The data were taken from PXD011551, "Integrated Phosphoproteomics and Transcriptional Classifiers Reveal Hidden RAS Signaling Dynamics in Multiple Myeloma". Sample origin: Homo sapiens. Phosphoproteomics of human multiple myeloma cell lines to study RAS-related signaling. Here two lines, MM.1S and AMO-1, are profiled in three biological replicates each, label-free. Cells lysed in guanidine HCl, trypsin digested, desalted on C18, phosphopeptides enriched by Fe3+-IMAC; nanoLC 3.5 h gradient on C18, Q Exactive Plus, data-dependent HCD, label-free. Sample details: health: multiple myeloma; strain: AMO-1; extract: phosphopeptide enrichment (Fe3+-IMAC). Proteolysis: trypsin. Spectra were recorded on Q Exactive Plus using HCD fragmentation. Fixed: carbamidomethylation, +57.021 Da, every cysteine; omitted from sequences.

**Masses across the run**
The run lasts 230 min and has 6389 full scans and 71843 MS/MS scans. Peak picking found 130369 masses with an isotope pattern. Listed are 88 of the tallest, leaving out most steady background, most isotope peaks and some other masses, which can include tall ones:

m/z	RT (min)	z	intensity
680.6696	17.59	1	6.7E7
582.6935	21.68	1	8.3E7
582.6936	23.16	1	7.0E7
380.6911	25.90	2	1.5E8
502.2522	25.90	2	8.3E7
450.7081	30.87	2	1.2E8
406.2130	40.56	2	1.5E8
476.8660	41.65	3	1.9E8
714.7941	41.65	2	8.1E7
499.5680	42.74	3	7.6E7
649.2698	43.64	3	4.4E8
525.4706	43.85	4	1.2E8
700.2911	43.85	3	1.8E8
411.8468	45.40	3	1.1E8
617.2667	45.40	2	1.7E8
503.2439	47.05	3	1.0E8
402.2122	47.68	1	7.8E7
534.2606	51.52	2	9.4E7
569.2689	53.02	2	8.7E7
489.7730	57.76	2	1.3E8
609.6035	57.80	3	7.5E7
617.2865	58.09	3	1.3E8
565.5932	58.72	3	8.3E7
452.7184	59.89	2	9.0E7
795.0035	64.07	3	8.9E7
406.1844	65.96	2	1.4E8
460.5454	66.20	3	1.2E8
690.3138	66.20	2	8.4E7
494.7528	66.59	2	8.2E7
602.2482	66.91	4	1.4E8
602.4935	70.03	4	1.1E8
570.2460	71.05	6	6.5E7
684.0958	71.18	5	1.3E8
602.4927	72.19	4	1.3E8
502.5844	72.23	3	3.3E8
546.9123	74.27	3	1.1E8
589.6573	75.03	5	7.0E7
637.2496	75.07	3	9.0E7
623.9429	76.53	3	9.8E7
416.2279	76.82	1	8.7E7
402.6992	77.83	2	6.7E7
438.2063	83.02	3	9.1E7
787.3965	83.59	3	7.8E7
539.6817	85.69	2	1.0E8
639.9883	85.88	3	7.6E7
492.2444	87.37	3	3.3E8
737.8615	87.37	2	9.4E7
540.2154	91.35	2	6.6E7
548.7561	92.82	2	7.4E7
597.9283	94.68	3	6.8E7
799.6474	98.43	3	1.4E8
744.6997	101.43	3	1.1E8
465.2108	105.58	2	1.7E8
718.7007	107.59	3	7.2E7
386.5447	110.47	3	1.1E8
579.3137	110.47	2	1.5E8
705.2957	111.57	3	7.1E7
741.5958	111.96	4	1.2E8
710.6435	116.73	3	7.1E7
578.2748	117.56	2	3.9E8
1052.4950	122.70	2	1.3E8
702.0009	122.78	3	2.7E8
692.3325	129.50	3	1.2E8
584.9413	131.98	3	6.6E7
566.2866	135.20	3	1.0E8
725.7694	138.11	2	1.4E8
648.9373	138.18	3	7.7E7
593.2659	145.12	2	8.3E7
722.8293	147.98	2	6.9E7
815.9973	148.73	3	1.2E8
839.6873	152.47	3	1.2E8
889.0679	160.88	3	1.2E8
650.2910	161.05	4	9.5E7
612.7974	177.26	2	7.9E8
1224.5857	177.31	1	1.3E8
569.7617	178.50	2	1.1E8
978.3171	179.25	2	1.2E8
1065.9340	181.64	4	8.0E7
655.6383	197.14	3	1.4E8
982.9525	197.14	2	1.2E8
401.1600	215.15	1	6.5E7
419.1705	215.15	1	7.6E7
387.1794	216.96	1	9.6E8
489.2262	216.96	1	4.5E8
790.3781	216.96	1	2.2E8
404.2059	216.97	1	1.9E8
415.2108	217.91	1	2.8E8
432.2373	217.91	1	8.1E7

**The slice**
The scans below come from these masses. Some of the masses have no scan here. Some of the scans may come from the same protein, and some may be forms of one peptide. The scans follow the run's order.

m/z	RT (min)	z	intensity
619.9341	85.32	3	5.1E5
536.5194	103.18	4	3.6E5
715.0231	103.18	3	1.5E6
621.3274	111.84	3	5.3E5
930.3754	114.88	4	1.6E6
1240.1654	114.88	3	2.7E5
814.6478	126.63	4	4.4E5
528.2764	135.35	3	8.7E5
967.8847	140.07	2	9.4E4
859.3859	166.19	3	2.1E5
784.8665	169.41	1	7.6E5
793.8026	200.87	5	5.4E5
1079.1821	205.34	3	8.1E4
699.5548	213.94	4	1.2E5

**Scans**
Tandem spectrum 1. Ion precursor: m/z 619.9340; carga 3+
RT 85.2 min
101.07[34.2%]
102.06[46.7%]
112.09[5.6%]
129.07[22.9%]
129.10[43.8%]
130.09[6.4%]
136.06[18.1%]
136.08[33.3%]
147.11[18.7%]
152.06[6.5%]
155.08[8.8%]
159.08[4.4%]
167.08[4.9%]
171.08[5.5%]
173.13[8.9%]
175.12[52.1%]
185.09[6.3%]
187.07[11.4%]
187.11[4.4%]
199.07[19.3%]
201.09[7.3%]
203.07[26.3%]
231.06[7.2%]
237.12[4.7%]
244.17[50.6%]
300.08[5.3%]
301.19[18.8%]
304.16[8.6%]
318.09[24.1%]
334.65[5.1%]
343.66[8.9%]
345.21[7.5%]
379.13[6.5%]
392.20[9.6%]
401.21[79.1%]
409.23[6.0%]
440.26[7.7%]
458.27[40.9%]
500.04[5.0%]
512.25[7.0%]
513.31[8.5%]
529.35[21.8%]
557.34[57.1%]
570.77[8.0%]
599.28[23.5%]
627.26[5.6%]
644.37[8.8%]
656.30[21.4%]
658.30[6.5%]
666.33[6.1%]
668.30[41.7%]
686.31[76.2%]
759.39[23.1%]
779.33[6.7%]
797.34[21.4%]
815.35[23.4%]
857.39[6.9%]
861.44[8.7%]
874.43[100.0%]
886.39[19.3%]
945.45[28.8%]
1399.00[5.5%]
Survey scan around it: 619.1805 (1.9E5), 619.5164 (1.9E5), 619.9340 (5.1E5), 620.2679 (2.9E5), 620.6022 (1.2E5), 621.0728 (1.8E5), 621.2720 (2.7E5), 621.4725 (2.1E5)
Matched peaks: [(175.12, "y1"), (304.16, "y2"), (401.21, "y3"), (458.27, "b4"), (557.34, "b5"), (644.37, "b6"), (759.39, "b7"), (874.43, "b8"), (945.45, "b9"), (512.25, "y4-18"), (599.28, "y5-98"), (686.31, "y6-98"), (343.66, "y6-98^2"), (815.35, "y7-98"), (886.39, "y8-98"), (440.26, "b4-18"), (857.39, "b8-17"), (529.35, "a5"), (159.08, "DA-28 internal"), (187.07, "DA internal"), (187.11, "VS internal"), (201.09, "AE internal"), (203.07, "SD internal"), (231.06, "DD internal"), (300.08, "SDD-18 internal"), (318.09, "SDD internal"), (102.06, "imm. E"), (112.09, "imm. R-17")]
ID: RSLTVSDDAESS[+79.9663]EPER, 0.90 or RSLTVSDDAES[+79.9663]SEPER, 0.05
Positional isomers that this scan does not fully resolve.
Protein: Biorientation of chromosomes in cell division protein 1-like 1 (BOD1L1, Q8NFC6)

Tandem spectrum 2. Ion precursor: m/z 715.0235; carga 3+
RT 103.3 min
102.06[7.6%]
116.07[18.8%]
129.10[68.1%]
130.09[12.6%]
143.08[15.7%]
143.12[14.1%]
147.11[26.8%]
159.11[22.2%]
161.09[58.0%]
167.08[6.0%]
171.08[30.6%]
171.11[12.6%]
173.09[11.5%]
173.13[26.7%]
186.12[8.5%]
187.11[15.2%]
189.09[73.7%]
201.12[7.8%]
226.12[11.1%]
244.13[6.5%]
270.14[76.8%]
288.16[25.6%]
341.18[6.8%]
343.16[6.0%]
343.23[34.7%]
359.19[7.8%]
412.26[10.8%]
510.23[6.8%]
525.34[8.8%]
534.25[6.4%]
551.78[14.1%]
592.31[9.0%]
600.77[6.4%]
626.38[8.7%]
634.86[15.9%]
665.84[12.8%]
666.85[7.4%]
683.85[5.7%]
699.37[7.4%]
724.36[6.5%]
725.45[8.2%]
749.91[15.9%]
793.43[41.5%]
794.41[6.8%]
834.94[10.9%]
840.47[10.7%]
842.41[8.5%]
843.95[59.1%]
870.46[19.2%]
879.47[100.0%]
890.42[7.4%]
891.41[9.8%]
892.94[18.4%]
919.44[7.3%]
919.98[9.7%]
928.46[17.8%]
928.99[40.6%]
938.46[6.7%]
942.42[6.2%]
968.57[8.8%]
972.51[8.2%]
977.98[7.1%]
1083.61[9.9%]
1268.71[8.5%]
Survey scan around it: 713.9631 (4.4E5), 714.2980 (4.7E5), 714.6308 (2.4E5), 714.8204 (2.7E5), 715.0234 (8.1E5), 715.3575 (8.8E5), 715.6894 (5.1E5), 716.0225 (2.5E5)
Matched peaks: [(147.11, "y1"), (343.23, "y3"), (510.23, "y4"), (724.36, "y6"), (938.46, "y8"), (683.85, "y12^2"), (842.41, "y15^2"), (892.94, "y16^2"), (928.46, "y17^2"), (977.98, "y18^2"), (189.09, "b2"), (288.16, "b3"), (359.19, "b4"), (129.10, "y1-18"), (130.09, "y1-17"), (412.26, "y4-98"), (525.34, "y5-98"), (626.38, "y6-98"), (725.45, "y7-98"), (1083.61, "y10-98"), (634.86, "y12-98^2"), (749.91, "y14-98^2"), (793.43, "y15-98^2"), (843.95, "y16-98^2"), (879.47, "y17-98^2"), (972.51, "y19-98^2"), (171.08, "b2-18"), (270.14, "b3-18"), (341.18, "b4-18"), (161.09, "a2"), (143.12, "VA-28 internal"), (159.11, "SV-28 internal"), (171.11, "VA internal"), (173.09, "AT internal"), (173.13, "VT-28 internal"), (186.12, "GK internal"), (187.11, "SV internal"), (201.12, "VT internal"), (244.13, "KD internal"), (102.06, "imm. E")]
ID: TSVATSTEGKDKDVTLS[+79.9663]PVK, 0.99
Protein: Biorientation of chromosomes in cell division protein 1-like 1 (BOD1L1, Q8NFC6)

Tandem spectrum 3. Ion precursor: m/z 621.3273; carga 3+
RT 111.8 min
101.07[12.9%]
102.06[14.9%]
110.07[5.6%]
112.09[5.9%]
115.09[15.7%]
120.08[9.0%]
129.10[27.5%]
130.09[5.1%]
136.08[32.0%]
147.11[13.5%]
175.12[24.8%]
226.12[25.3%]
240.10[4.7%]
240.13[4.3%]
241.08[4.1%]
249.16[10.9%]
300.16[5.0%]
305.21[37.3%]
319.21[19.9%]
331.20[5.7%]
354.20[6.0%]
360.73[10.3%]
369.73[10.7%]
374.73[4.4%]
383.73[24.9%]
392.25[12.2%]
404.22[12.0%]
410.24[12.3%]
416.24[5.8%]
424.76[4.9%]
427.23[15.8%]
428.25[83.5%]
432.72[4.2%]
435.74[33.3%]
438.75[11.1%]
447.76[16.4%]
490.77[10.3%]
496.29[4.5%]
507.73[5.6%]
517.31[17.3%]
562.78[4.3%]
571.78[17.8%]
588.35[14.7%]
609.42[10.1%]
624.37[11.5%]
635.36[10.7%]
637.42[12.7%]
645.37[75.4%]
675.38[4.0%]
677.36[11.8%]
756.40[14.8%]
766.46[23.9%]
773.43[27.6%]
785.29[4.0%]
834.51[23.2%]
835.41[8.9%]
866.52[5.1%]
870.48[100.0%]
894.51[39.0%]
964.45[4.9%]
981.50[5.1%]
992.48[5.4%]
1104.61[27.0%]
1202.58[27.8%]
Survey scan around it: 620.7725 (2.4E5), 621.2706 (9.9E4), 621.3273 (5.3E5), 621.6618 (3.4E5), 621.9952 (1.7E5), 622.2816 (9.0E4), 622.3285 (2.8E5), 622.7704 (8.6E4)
Matched peaks: [(175.12, "y1"), (404.22, "y3"), (517.31, "y4"), (588.35, "y5"), (645.37, "y6"), (773.43, "y7"), (870.48, "y8"), (435.74, "y8^2"), (432.72, "b7^2"), (992.48, "b8"), (756.40, "y7-17"), (427.23, "y8-17^2"), (981.50, "y9-17"), (490.77, "y9-18^2"), (637.42, "b6-98"), (319.21, "b6-98^2"), (766.46, "b7-98"), (383.73, "b7-98^2"), (894.51, "b8-98"), (447.76, "b8-98^2"), (496.29, "b9-98^2"), (226.12, "QP internal"), (300.16, "GLE internal"), (101.07, "imm. Q"), (102.06, "imm. E"), (112.09, "imm. R-17")]
ID: RKLS[+79.9663]GLEQPQGALQTR, 0.99
Protein: WD repeat-containing protein 74 (WDR74, Q6RFH5)

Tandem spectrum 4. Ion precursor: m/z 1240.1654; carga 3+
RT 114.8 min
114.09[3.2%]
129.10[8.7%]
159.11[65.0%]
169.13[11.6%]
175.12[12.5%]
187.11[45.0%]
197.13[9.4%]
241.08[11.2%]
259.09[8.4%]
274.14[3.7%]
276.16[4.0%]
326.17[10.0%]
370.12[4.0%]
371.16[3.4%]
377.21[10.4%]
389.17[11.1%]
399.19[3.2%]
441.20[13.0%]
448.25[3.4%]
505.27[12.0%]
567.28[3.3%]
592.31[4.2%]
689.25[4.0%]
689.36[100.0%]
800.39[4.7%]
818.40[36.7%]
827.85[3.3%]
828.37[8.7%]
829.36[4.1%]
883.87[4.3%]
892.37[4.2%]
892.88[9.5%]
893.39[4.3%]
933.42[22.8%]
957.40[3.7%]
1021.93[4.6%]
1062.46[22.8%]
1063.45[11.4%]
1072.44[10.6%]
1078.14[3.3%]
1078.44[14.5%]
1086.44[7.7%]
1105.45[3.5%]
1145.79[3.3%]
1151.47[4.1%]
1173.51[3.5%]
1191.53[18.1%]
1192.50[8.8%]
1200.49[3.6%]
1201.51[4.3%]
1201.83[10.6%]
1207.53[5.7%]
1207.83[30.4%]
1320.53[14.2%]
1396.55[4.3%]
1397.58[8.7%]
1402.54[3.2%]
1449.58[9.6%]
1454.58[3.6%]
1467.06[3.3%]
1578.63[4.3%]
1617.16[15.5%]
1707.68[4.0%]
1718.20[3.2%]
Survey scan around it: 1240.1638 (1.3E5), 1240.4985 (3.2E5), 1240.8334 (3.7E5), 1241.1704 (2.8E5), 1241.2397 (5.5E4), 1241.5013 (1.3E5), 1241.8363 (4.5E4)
Matched peaks: [(175.12, "y1"), (276.16, "y2"), (377.21, "y3"), (448.25, "y4"), (505.27, "y5"), (592.31, "y6"), (689.36, "y7"), (818.40, "y8"), (933.42, "y9"), (1062.46, "y10"), (1191.53, "y11"), (1320.53, "y12"), (1449.58, "y13"), (1578.63, "y14"), (1707.68, "y15"), (1617.16, "y27^2"), (187.11, "b2"), (274.14, "b3"), (389.17, "b4"), (829.36, "b8"), (800.39, "y8-18"), (1173.51, "y11-18"), (371.16, "b4-18"), (567.28, "b6-18"), (828.37, "b15-98^2"), (892.88, "b16-98^2"), (957.40, "b17-98^2"), (1021.93, "b18-98^2"), (1086.44, "b19-98^2"), (159.11, "a2"), (169.13, "PV-28 internal"), (197.13, "PV internal"), (241.08, "EE-18 internal"), (259.09, "EE internal"), (326.17, "PVE internal"), (399.19, "VSDP internal"), (441.20, "DPVE internal")]
ID: SVSDPVEDKKEQES[+79.9663]DEEEEEEEEDEPSGATTR, 0.99
Protein: Biorientation of chromosomes in cell division protein 1-like 1 (BOD1L1, Q8NFC6)

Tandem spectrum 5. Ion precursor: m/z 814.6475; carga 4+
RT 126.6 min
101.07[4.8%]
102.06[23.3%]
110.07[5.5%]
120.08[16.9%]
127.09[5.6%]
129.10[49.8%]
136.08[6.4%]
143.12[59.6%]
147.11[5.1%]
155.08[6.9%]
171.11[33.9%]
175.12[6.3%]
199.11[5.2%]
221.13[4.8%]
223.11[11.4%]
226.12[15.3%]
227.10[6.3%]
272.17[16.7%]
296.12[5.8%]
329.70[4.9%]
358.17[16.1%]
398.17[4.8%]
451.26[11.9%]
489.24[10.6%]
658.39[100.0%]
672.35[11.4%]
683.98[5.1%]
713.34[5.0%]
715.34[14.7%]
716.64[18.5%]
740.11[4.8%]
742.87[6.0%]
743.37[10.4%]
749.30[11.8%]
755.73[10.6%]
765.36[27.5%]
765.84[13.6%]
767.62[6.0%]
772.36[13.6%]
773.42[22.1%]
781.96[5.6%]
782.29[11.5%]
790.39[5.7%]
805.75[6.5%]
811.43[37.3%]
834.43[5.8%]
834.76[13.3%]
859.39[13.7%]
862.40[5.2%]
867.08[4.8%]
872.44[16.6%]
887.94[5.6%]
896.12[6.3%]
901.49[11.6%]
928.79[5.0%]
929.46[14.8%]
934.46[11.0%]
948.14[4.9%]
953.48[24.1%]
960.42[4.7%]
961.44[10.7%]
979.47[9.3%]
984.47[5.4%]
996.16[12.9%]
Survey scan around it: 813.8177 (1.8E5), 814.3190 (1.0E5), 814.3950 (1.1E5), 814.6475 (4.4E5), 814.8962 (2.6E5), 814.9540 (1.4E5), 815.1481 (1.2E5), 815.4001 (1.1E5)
Matched peaks: [(175.12, "y1"), (658.39, "y6"), (329.70, "y6^2"), (773.42, "y7"), (451.26, "y8^2"), (929.46, "y18^2"), (811.43, "y23^3"), (867.08, "y24^3"), (928.79, "y26^3"), (171.11, "b2"), (143.12, "a2"), (358.17, "GQTA internal"), (101.07, "imm. Q"), (102.06, "imm. E"), (110.07, "imm. H")]
ID: GLEGNANS[+79.9663]PAHLRGPEQTSGQTAKDPSVSIR with an M+1 precursor, 0.60 or GLEGNANSPAHLRGPEQTS[+79.9663]GQTAKDPSVSIR with an M+1 precursor, 0.15 or GLEGNANSPAHLRGPEQTSGQT[+79.9663]AKDPSVSIR with an M+1 precursor, 0.05 or none of these, 0.20
Positional isomers that this scan does not fully resolve.
Protein: Biorientation of chromosomes in cell division protein 1-like 1 (BOD1L1, Q8NFC6)

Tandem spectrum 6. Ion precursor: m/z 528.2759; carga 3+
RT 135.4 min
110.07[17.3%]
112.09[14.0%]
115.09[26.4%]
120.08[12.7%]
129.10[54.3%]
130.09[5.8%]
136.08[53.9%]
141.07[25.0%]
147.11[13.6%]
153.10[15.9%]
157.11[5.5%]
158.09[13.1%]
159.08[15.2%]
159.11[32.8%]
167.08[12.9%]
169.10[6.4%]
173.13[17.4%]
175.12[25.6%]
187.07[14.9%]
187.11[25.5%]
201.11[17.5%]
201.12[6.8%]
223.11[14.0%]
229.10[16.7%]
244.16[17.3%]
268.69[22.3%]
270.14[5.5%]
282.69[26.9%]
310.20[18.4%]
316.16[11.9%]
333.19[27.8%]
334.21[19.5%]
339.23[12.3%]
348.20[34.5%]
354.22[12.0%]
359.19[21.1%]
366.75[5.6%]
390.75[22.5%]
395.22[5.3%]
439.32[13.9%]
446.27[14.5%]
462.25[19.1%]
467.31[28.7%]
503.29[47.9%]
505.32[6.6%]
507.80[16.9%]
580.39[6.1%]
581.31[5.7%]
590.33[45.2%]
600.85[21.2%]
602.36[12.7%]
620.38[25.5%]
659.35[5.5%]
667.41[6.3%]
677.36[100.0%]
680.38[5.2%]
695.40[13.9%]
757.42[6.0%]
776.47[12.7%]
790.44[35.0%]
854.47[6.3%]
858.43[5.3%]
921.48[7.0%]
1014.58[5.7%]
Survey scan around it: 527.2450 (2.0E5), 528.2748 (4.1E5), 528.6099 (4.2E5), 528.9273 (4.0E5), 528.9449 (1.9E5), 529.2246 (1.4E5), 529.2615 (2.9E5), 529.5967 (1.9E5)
Matched peaks: [(175.12, "y1"), (333.19, "y3"), (446.27, "y4"), (503.29, "y5"), (590.33, "y6"), (677.36, "y7"), (790.44, "y8"), (921.48, "y9"), (157.11, "y1-18"), (158.09, "y1-17"), (316.16, "y3-17"), (659.35, "y7-18"), (354.22, "b3-98"), (467.31, "b4-98"), (282.69, "b5-98^2"), (695.40, "b6-98"), (348.20, "b6-98^2"), (359.19, "SGLT internal"), (112.09, "imm. R-17")]
ID: RKS[+79.9663]LPMLSSGLTGR, 0.99
Protein: Bromo adjacent homology domain-containing 1 protein (BAHD1, Q8TBE0)

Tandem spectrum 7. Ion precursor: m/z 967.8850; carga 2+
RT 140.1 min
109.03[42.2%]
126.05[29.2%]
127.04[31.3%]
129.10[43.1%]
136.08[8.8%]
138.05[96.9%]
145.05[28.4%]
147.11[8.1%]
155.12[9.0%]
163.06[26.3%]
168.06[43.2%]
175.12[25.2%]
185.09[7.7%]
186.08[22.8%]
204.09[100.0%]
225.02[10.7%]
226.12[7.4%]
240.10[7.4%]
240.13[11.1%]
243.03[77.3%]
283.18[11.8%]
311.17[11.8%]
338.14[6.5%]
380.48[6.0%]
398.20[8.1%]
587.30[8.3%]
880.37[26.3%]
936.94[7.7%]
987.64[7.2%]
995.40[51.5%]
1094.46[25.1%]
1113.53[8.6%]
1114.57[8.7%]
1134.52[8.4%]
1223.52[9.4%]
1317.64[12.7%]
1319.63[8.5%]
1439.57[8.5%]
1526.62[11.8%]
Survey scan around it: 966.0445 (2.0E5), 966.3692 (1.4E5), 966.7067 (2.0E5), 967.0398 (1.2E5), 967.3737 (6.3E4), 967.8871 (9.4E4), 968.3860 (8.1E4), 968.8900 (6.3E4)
Matched peaks: [(175.12, "y1"), (880.37, "y8"), (995.40, "y9"), (1094.46, "y10"), (1223.52, "y11"), (1439.57, "y13"), (1526.62, "y14"), (311.17, "b4-98"), (398.20, "b5-98")]
ID: AGS[+79.9663]ISSEEVDGSQGNMMR, 0.55 or AGSIS[+79.9663]SEEVDGSQGNMMR, 0.30 or none of these, 0.15
Positional isomers that this scan does not fully resolve.
Protein: Biorientation of chromosomes in cell division protein 1-like 1 (BOD1L1, Q8NFC6)

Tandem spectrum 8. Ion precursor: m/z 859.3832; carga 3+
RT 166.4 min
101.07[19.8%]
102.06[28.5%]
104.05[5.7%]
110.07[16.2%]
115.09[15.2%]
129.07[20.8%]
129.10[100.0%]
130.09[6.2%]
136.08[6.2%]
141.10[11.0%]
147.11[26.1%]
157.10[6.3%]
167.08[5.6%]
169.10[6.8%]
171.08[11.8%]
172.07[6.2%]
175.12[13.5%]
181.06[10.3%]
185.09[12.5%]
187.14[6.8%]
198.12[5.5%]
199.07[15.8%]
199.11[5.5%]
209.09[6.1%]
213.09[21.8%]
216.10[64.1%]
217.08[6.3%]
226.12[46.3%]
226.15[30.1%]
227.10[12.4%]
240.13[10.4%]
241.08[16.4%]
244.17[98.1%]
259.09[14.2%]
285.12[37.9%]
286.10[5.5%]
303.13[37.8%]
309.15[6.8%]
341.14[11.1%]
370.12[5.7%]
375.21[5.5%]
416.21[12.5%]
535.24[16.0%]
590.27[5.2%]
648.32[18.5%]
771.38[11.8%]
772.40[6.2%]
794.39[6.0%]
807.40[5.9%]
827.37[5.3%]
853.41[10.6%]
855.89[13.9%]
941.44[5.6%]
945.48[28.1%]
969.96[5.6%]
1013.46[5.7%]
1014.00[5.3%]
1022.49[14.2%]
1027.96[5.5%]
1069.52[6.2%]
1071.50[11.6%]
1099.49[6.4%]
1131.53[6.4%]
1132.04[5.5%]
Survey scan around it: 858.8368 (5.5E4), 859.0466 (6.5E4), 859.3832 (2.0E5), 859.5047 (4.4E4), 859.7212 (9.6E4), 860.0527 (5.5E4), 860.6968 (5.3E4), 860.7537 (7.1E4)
Matched peaks: [(147.11, "y1"), (244.17, "y2"), (375.21, "y3"), (535.24, "y4"), (648.32, "y5"), (945.48, "y8"), (827.37, "y14^2"), (855.89, "y15^2"), (1027.96, "y19^2"), (1071.50, "y20^2"), (216.10, "b2"), (303.13, "b3"), (129.10, "y1-18"), (130.09, "y1-17"), (226.15, "y2-18"), (416.21, "y7-17^2"), (1022.49, "y20-98^2"), (1131.53, "y22-98^2"), (199.07, "b2-17"), (285.12, "b3-18"), (286.10, "b3-17"), (157.10, "SP-28 internal"), (167.08, "SP-18 internal"), (185.09, "SP internal"), (104.05, "imm. M")]
ID: TNSMSSSGLGSPNRSS[+79.9663]PSIICMPK with an M+1 precursor, 0.55 or TNSMSSSGLGS[+79.9663]PNRSSPSIICMPK with an M+1 precursor, 0.30 or TNSMSSSGLGSPNRS[+79.9663]SPSIICMPK with an M+1 precursor, 0.10
Positional isomers that this scan does not fully resolve.
Protein: CCR4-NOT transcription complex subunit 2 (CNOT2, Q9NZN8)

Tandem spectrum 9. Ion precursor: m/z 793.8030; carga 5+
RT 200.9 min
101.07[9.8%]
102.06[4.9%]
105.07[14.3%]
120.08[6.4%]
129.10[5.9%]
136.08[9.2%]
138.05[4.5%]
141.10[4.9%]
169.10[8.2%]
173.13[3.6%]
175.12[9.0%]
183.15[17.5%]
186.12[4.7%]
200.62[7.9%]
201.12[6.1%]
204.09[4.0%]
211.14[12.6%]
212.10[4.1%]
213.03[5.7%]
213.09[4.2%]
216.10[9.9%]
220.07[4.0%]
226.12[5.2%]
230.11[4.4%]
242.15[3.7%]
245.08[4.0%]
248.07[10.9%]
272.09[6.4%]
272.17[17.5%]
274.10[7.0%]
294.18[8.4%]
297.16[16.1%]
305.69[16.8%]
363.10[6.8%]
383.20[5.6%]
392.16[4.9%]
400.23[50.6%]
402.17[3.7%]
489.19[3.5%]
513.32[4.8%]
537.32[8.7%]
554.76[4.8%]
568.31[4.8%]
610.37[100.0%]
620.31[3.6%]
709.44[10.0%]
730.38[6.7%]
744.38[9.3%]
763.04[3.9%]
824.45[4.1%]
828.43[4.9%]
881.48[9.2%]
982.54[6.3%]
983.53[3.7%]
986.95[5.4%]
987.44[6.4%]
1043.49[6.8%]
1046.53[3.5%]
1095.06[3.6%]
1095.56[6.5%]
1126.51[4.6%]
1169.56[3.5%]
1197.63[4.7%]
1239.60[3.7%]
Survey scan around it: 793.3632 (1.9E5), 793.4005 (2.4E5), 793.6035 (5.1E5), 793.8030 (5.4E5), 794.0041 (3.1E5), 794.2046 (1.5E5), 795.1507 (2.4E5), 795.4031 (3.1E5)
Matched peaks: [(175.12, "y1"), (400.23, "y4"), (200.62, "y4^2"), (513.32, "y5"), (610.37, "y6"), (305.69, "y6^2"), (709.44, "y7"), (824.45, "y8"), (881.48, "y9"), (982.54, "y10"), (1197.63, "y12"), (129.10, "b2^2"), (1126.51, "b9"), (1239.60, "b10"), (620.31, "b10^2"), (986.95, "b16^2"), (1043.49, "b17^2"), (383.20, "y4-17"), (204.09, "b3-17^2"), (828.43, "b7-98"), (554.76, "b9-18^2"), (141.10, "PA-28 internal"), (169.10, "PA internal"), (173.13, "TV-28 internal"), (183.15, "LP-28 internal"), (201.12, "TV internal"), (211.14, "LP internal"), (212.10, "QT-18 internal"), (216.10, "SQ internal"), (226.12, "PAG internal"), (230.11, "QT internal"), (242.15, "IQ internal"), (274.10, "TGD internal"), (297.16, "PAQ internal"), (568.31, "PAQTGL internal"), (101.07, "imm. Q"), (102.06, "imm. E")]
ID: KKS[+79.9663]MEELTVIQCTSQELPAQTGLLSQTGDVPLPAGR with an M+2 precursor, 0.70 or KKSMEELT[+79.9663]VIQCTSQELPAQTGLLSQTGDVPLPAGR with an M+2 precursor, 0.15 or none of these, 0.15
Positional isomers that this scan does not fully resolve.
Protein: Uncharacterized protein FLJ45252 (Q6ZSR9)

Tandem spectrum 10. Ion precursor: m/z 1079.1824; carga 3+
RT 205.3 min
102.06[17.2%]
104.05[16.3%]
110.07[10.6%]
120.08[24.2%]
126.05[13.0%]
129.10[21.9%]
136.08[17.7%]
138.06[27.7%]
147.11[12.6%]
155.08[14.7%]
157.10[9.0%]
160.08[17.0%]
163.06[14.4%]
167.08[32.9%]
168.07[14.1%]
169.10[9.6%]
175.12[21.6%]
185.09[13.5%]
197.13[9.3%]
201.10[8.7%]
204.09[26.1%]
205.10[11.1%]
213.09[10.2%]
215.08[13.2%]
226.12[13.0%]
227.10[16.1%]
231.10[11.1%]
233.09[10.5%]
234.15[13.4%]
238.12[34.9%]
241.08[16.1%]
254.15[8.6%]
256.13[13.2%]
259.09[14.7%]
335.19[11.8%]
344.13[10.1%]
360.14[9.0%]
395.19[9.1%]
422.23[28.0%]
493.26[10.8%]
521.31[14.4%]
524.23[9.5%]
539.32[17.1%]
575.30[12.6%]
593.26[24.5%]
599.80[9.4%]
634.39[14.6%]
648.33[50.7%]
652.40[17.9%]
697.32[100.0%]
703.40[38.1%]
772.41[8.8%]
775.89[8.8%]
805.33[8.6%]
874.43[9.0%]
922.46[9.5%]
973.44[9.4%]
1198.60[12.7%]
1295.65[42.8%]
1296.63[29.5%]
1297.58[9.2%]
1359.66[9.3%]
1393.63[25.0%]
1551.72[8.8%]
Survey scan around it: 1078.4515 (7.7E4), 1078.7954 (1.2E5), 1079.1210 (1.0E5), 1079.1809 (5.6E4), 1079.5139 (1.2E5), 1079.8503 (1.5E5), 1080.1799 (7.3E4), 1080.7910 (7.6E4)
Matched peaks: [(147.11, "y1"), (234.15, "y2"), (335.19, "y3"), (422.23, "y4"), (493.26, "y5"), (703.40, "y7"), (1393.63, "y13"), (697.32, "y13^2"), (539.32, "b6"), (652.40, "b7"), (1359.66, "b14"), (129.10, "y1-18"), (772.41, "y8-98"), (1198.60, "y12-98"), (599.80, "y12-98^2"), (1295.65, "y13-98"), (648.33, "y13-98^2"), (775.89, "y16-98^2"), (155.08, "b2-18"), (521.31, "b6-18"), (634.39, "b7-18"), (157.10, "PS-28 internal"), (167.08, "PS-18 internal"), (169.10, "AP internal"), (185.09, "PS internal"), (197.13, "PV internal"), (227.10, "PE internal"), (238.12, "TGP-18 internal"), (254.15, "GPV internal"), (256.13, "TGP internal"), (524.23, "PPEAE internal"), (102.06, "imm. E"), (104.05, "imm. M"), (120.08, "imm. F")]
ID: ATGPVLISTADFEGPMPSAPPEAES[+79.9663]PLASTSK, 0.90
Protein: Biorientation of chromosomes in cell division protein 1-like 1 (BOD1L1, Q8NFC6)

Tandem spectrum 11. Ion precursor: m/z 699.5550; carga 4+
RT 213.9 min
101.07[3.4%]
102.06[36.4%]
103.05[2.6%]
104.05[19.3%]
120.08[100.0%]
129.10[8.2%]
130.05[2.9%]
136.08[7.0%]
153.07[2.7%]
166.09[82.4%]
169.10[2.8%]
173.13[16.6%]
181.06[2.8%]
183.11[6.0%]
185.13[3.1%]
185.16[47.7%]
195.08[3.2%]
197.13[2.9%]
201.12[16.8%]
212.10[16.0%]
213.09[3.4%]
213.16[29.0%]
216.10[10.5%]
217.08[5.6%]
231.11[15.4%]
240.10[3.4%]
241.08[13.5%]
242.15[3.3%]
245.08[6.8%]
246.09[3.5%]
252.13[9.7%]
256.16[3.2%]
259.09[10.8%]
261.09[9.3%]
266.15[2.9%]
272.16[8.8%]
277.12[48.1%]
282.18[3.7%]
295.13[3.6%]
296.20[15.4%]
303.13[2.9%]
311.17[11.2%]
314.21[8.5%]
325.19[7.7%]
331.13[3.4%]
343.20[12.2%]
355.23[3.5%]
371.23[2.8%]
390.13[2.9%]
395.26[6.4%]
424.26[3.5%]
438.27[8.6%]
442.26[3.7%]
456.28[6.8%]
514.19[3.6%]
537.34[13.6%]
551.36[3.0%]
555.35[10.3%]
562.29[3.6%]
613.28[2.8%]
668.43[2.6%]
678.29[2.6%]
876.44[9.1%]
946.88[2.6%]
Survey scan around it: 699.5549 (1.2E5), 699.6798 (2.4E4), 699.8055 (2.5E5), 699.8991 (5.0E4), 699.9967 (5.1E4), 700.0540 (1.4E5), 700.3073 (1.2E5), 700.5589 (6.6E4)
Matched peaks: [(166.09, "y1"), (295.13, "y2"), (213.16, "b2"), (314.21, "b3"), (555.35, "b6"), (668.43, "b7"), (277.12, "y2-18"), (296.20, "b3-18"), (395.26, "b4-18"), (537.34, "b6-18"), (185.16, "a2"), (169.10, "PA internal"), (173.13, "VT-28 internal"), (183.11, "VT-18 internal"), (185.13, "AI internal"), (201.12, "VT internal"), (212.10, "NP internal"), (216.10, "SQ internal"), (241.08, "EE-18 internal"), (242.15, "VAA internal"), (246.09, "NM internal"), (256.16, "AAI internal"), (259.09, "EE internal"), (261.09, "ME internal"), (272.16, "TVA internal"), (311.17, "PNV internal"), (331.13, "SQD internal"), (343.20, "TVAA internal"), (355.23, "VAAI internal"), (371.23, "VTVA internal"), (390.13, "MEE internal"), (101.07, "imm. Q"), (102.06, "imm. E"), (104.05, "imm. M"), (120.08, "imm. F")]
ID: IVTVAAISQDSNPAT[+79.9663]PNVS[+79.9663]TNMEEF, 0.25 or IVTVAAISQDS[+79.9663]NPATPNVS[+79.9663]TNMEEF, 0.15 or IVTVAAISQDS[+79.9663]NPAT[+79.9663]PNVSTNMEEF, 0.10 or IVTVAAISQDSNPAT[+79.9663]PNVST[+79.9663]NMEEF, 0.10 or none of these, 0.40
Positional isomers that this scan does not fully resolve.
Protein: Transcription factor Sp4 (SP4, Q02446), if the peptide is right

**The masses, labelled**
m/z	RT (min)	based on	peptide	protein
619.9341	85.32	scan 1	RSLTVSDDAESS[+79.9663]EPER (site uncertain)	BOD1L1
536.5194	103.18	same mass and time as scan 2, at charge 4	TSVATSTEGKDKDVTLS[+79.9663]PVK	BOD1L1
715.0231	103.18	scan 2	TSVATSTEGKDKDVTLS[+79.9663]PVK	BOD1L1
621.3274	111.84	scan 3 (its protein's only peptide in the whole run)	RKLS[+79.9663]GLEQPQGALQTR	WDR74 (rests on one peptide)
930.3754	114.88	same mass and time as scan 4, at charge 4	SVSDPVEDKKEQES[+79.9663]DEEEEEEEEDEPSGATTR	BOD1L1
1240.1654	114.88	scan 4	SVSDPVEDKKEQES[+79.9663]DEEEEEEEEDEPSGATTR	BOD1L1
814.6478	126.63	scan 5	GLEGNANS[+79.9663]PAHLRGPEQTSGQTAKDPSVSIR with an M+1 precursor (site uncertain)	BOD1L1
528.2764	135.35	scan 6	RKS[+79.9663]LPMLSSGLTGR	BAHD1
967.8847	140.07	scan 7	AGS[+79.9663]ISSEEVDGSQGNMMR (site uncertain)	BOD1L1
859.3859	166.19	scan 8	TNSMSSSGLGSPNRSS[+79.9663]PSIICMPK with an M+1 precursor (site uncertain)	CNOT2
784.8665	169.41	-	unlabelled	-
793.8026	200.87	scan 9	KKS[+79.9663]MEELTVIQCTSQELPAQTGLLSQTGDVPLPAGR with an M+2 precursor (site uncertain)	Uncharacterized protein FLJ45252 (Q6ZSR9)
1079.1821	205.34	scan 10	ATGPVLISTADFEGPMPSAPPEAES[+79.9663]PLASTSK	BOD1L1
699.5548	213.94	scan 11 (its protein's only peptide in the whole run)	IVTVAAISQDSNPAT[+79.9663]PNVS[+79.9663]TNMEEF (only a guess)	SP4, if the peptide is right (rests on one peptide)

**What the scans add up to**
- Scans 1, 2, 4, 5, 7 and 10: 6 peptides of Biorientation of chromosomes in cell division protein 1-like 1 (BOD1L1, Q8NFC6). These scans cover residues 1515-1534, 1699-1716, 2179-2210, 2494-2524, 2953-2968 and 2973-3004 of its 3051 residues.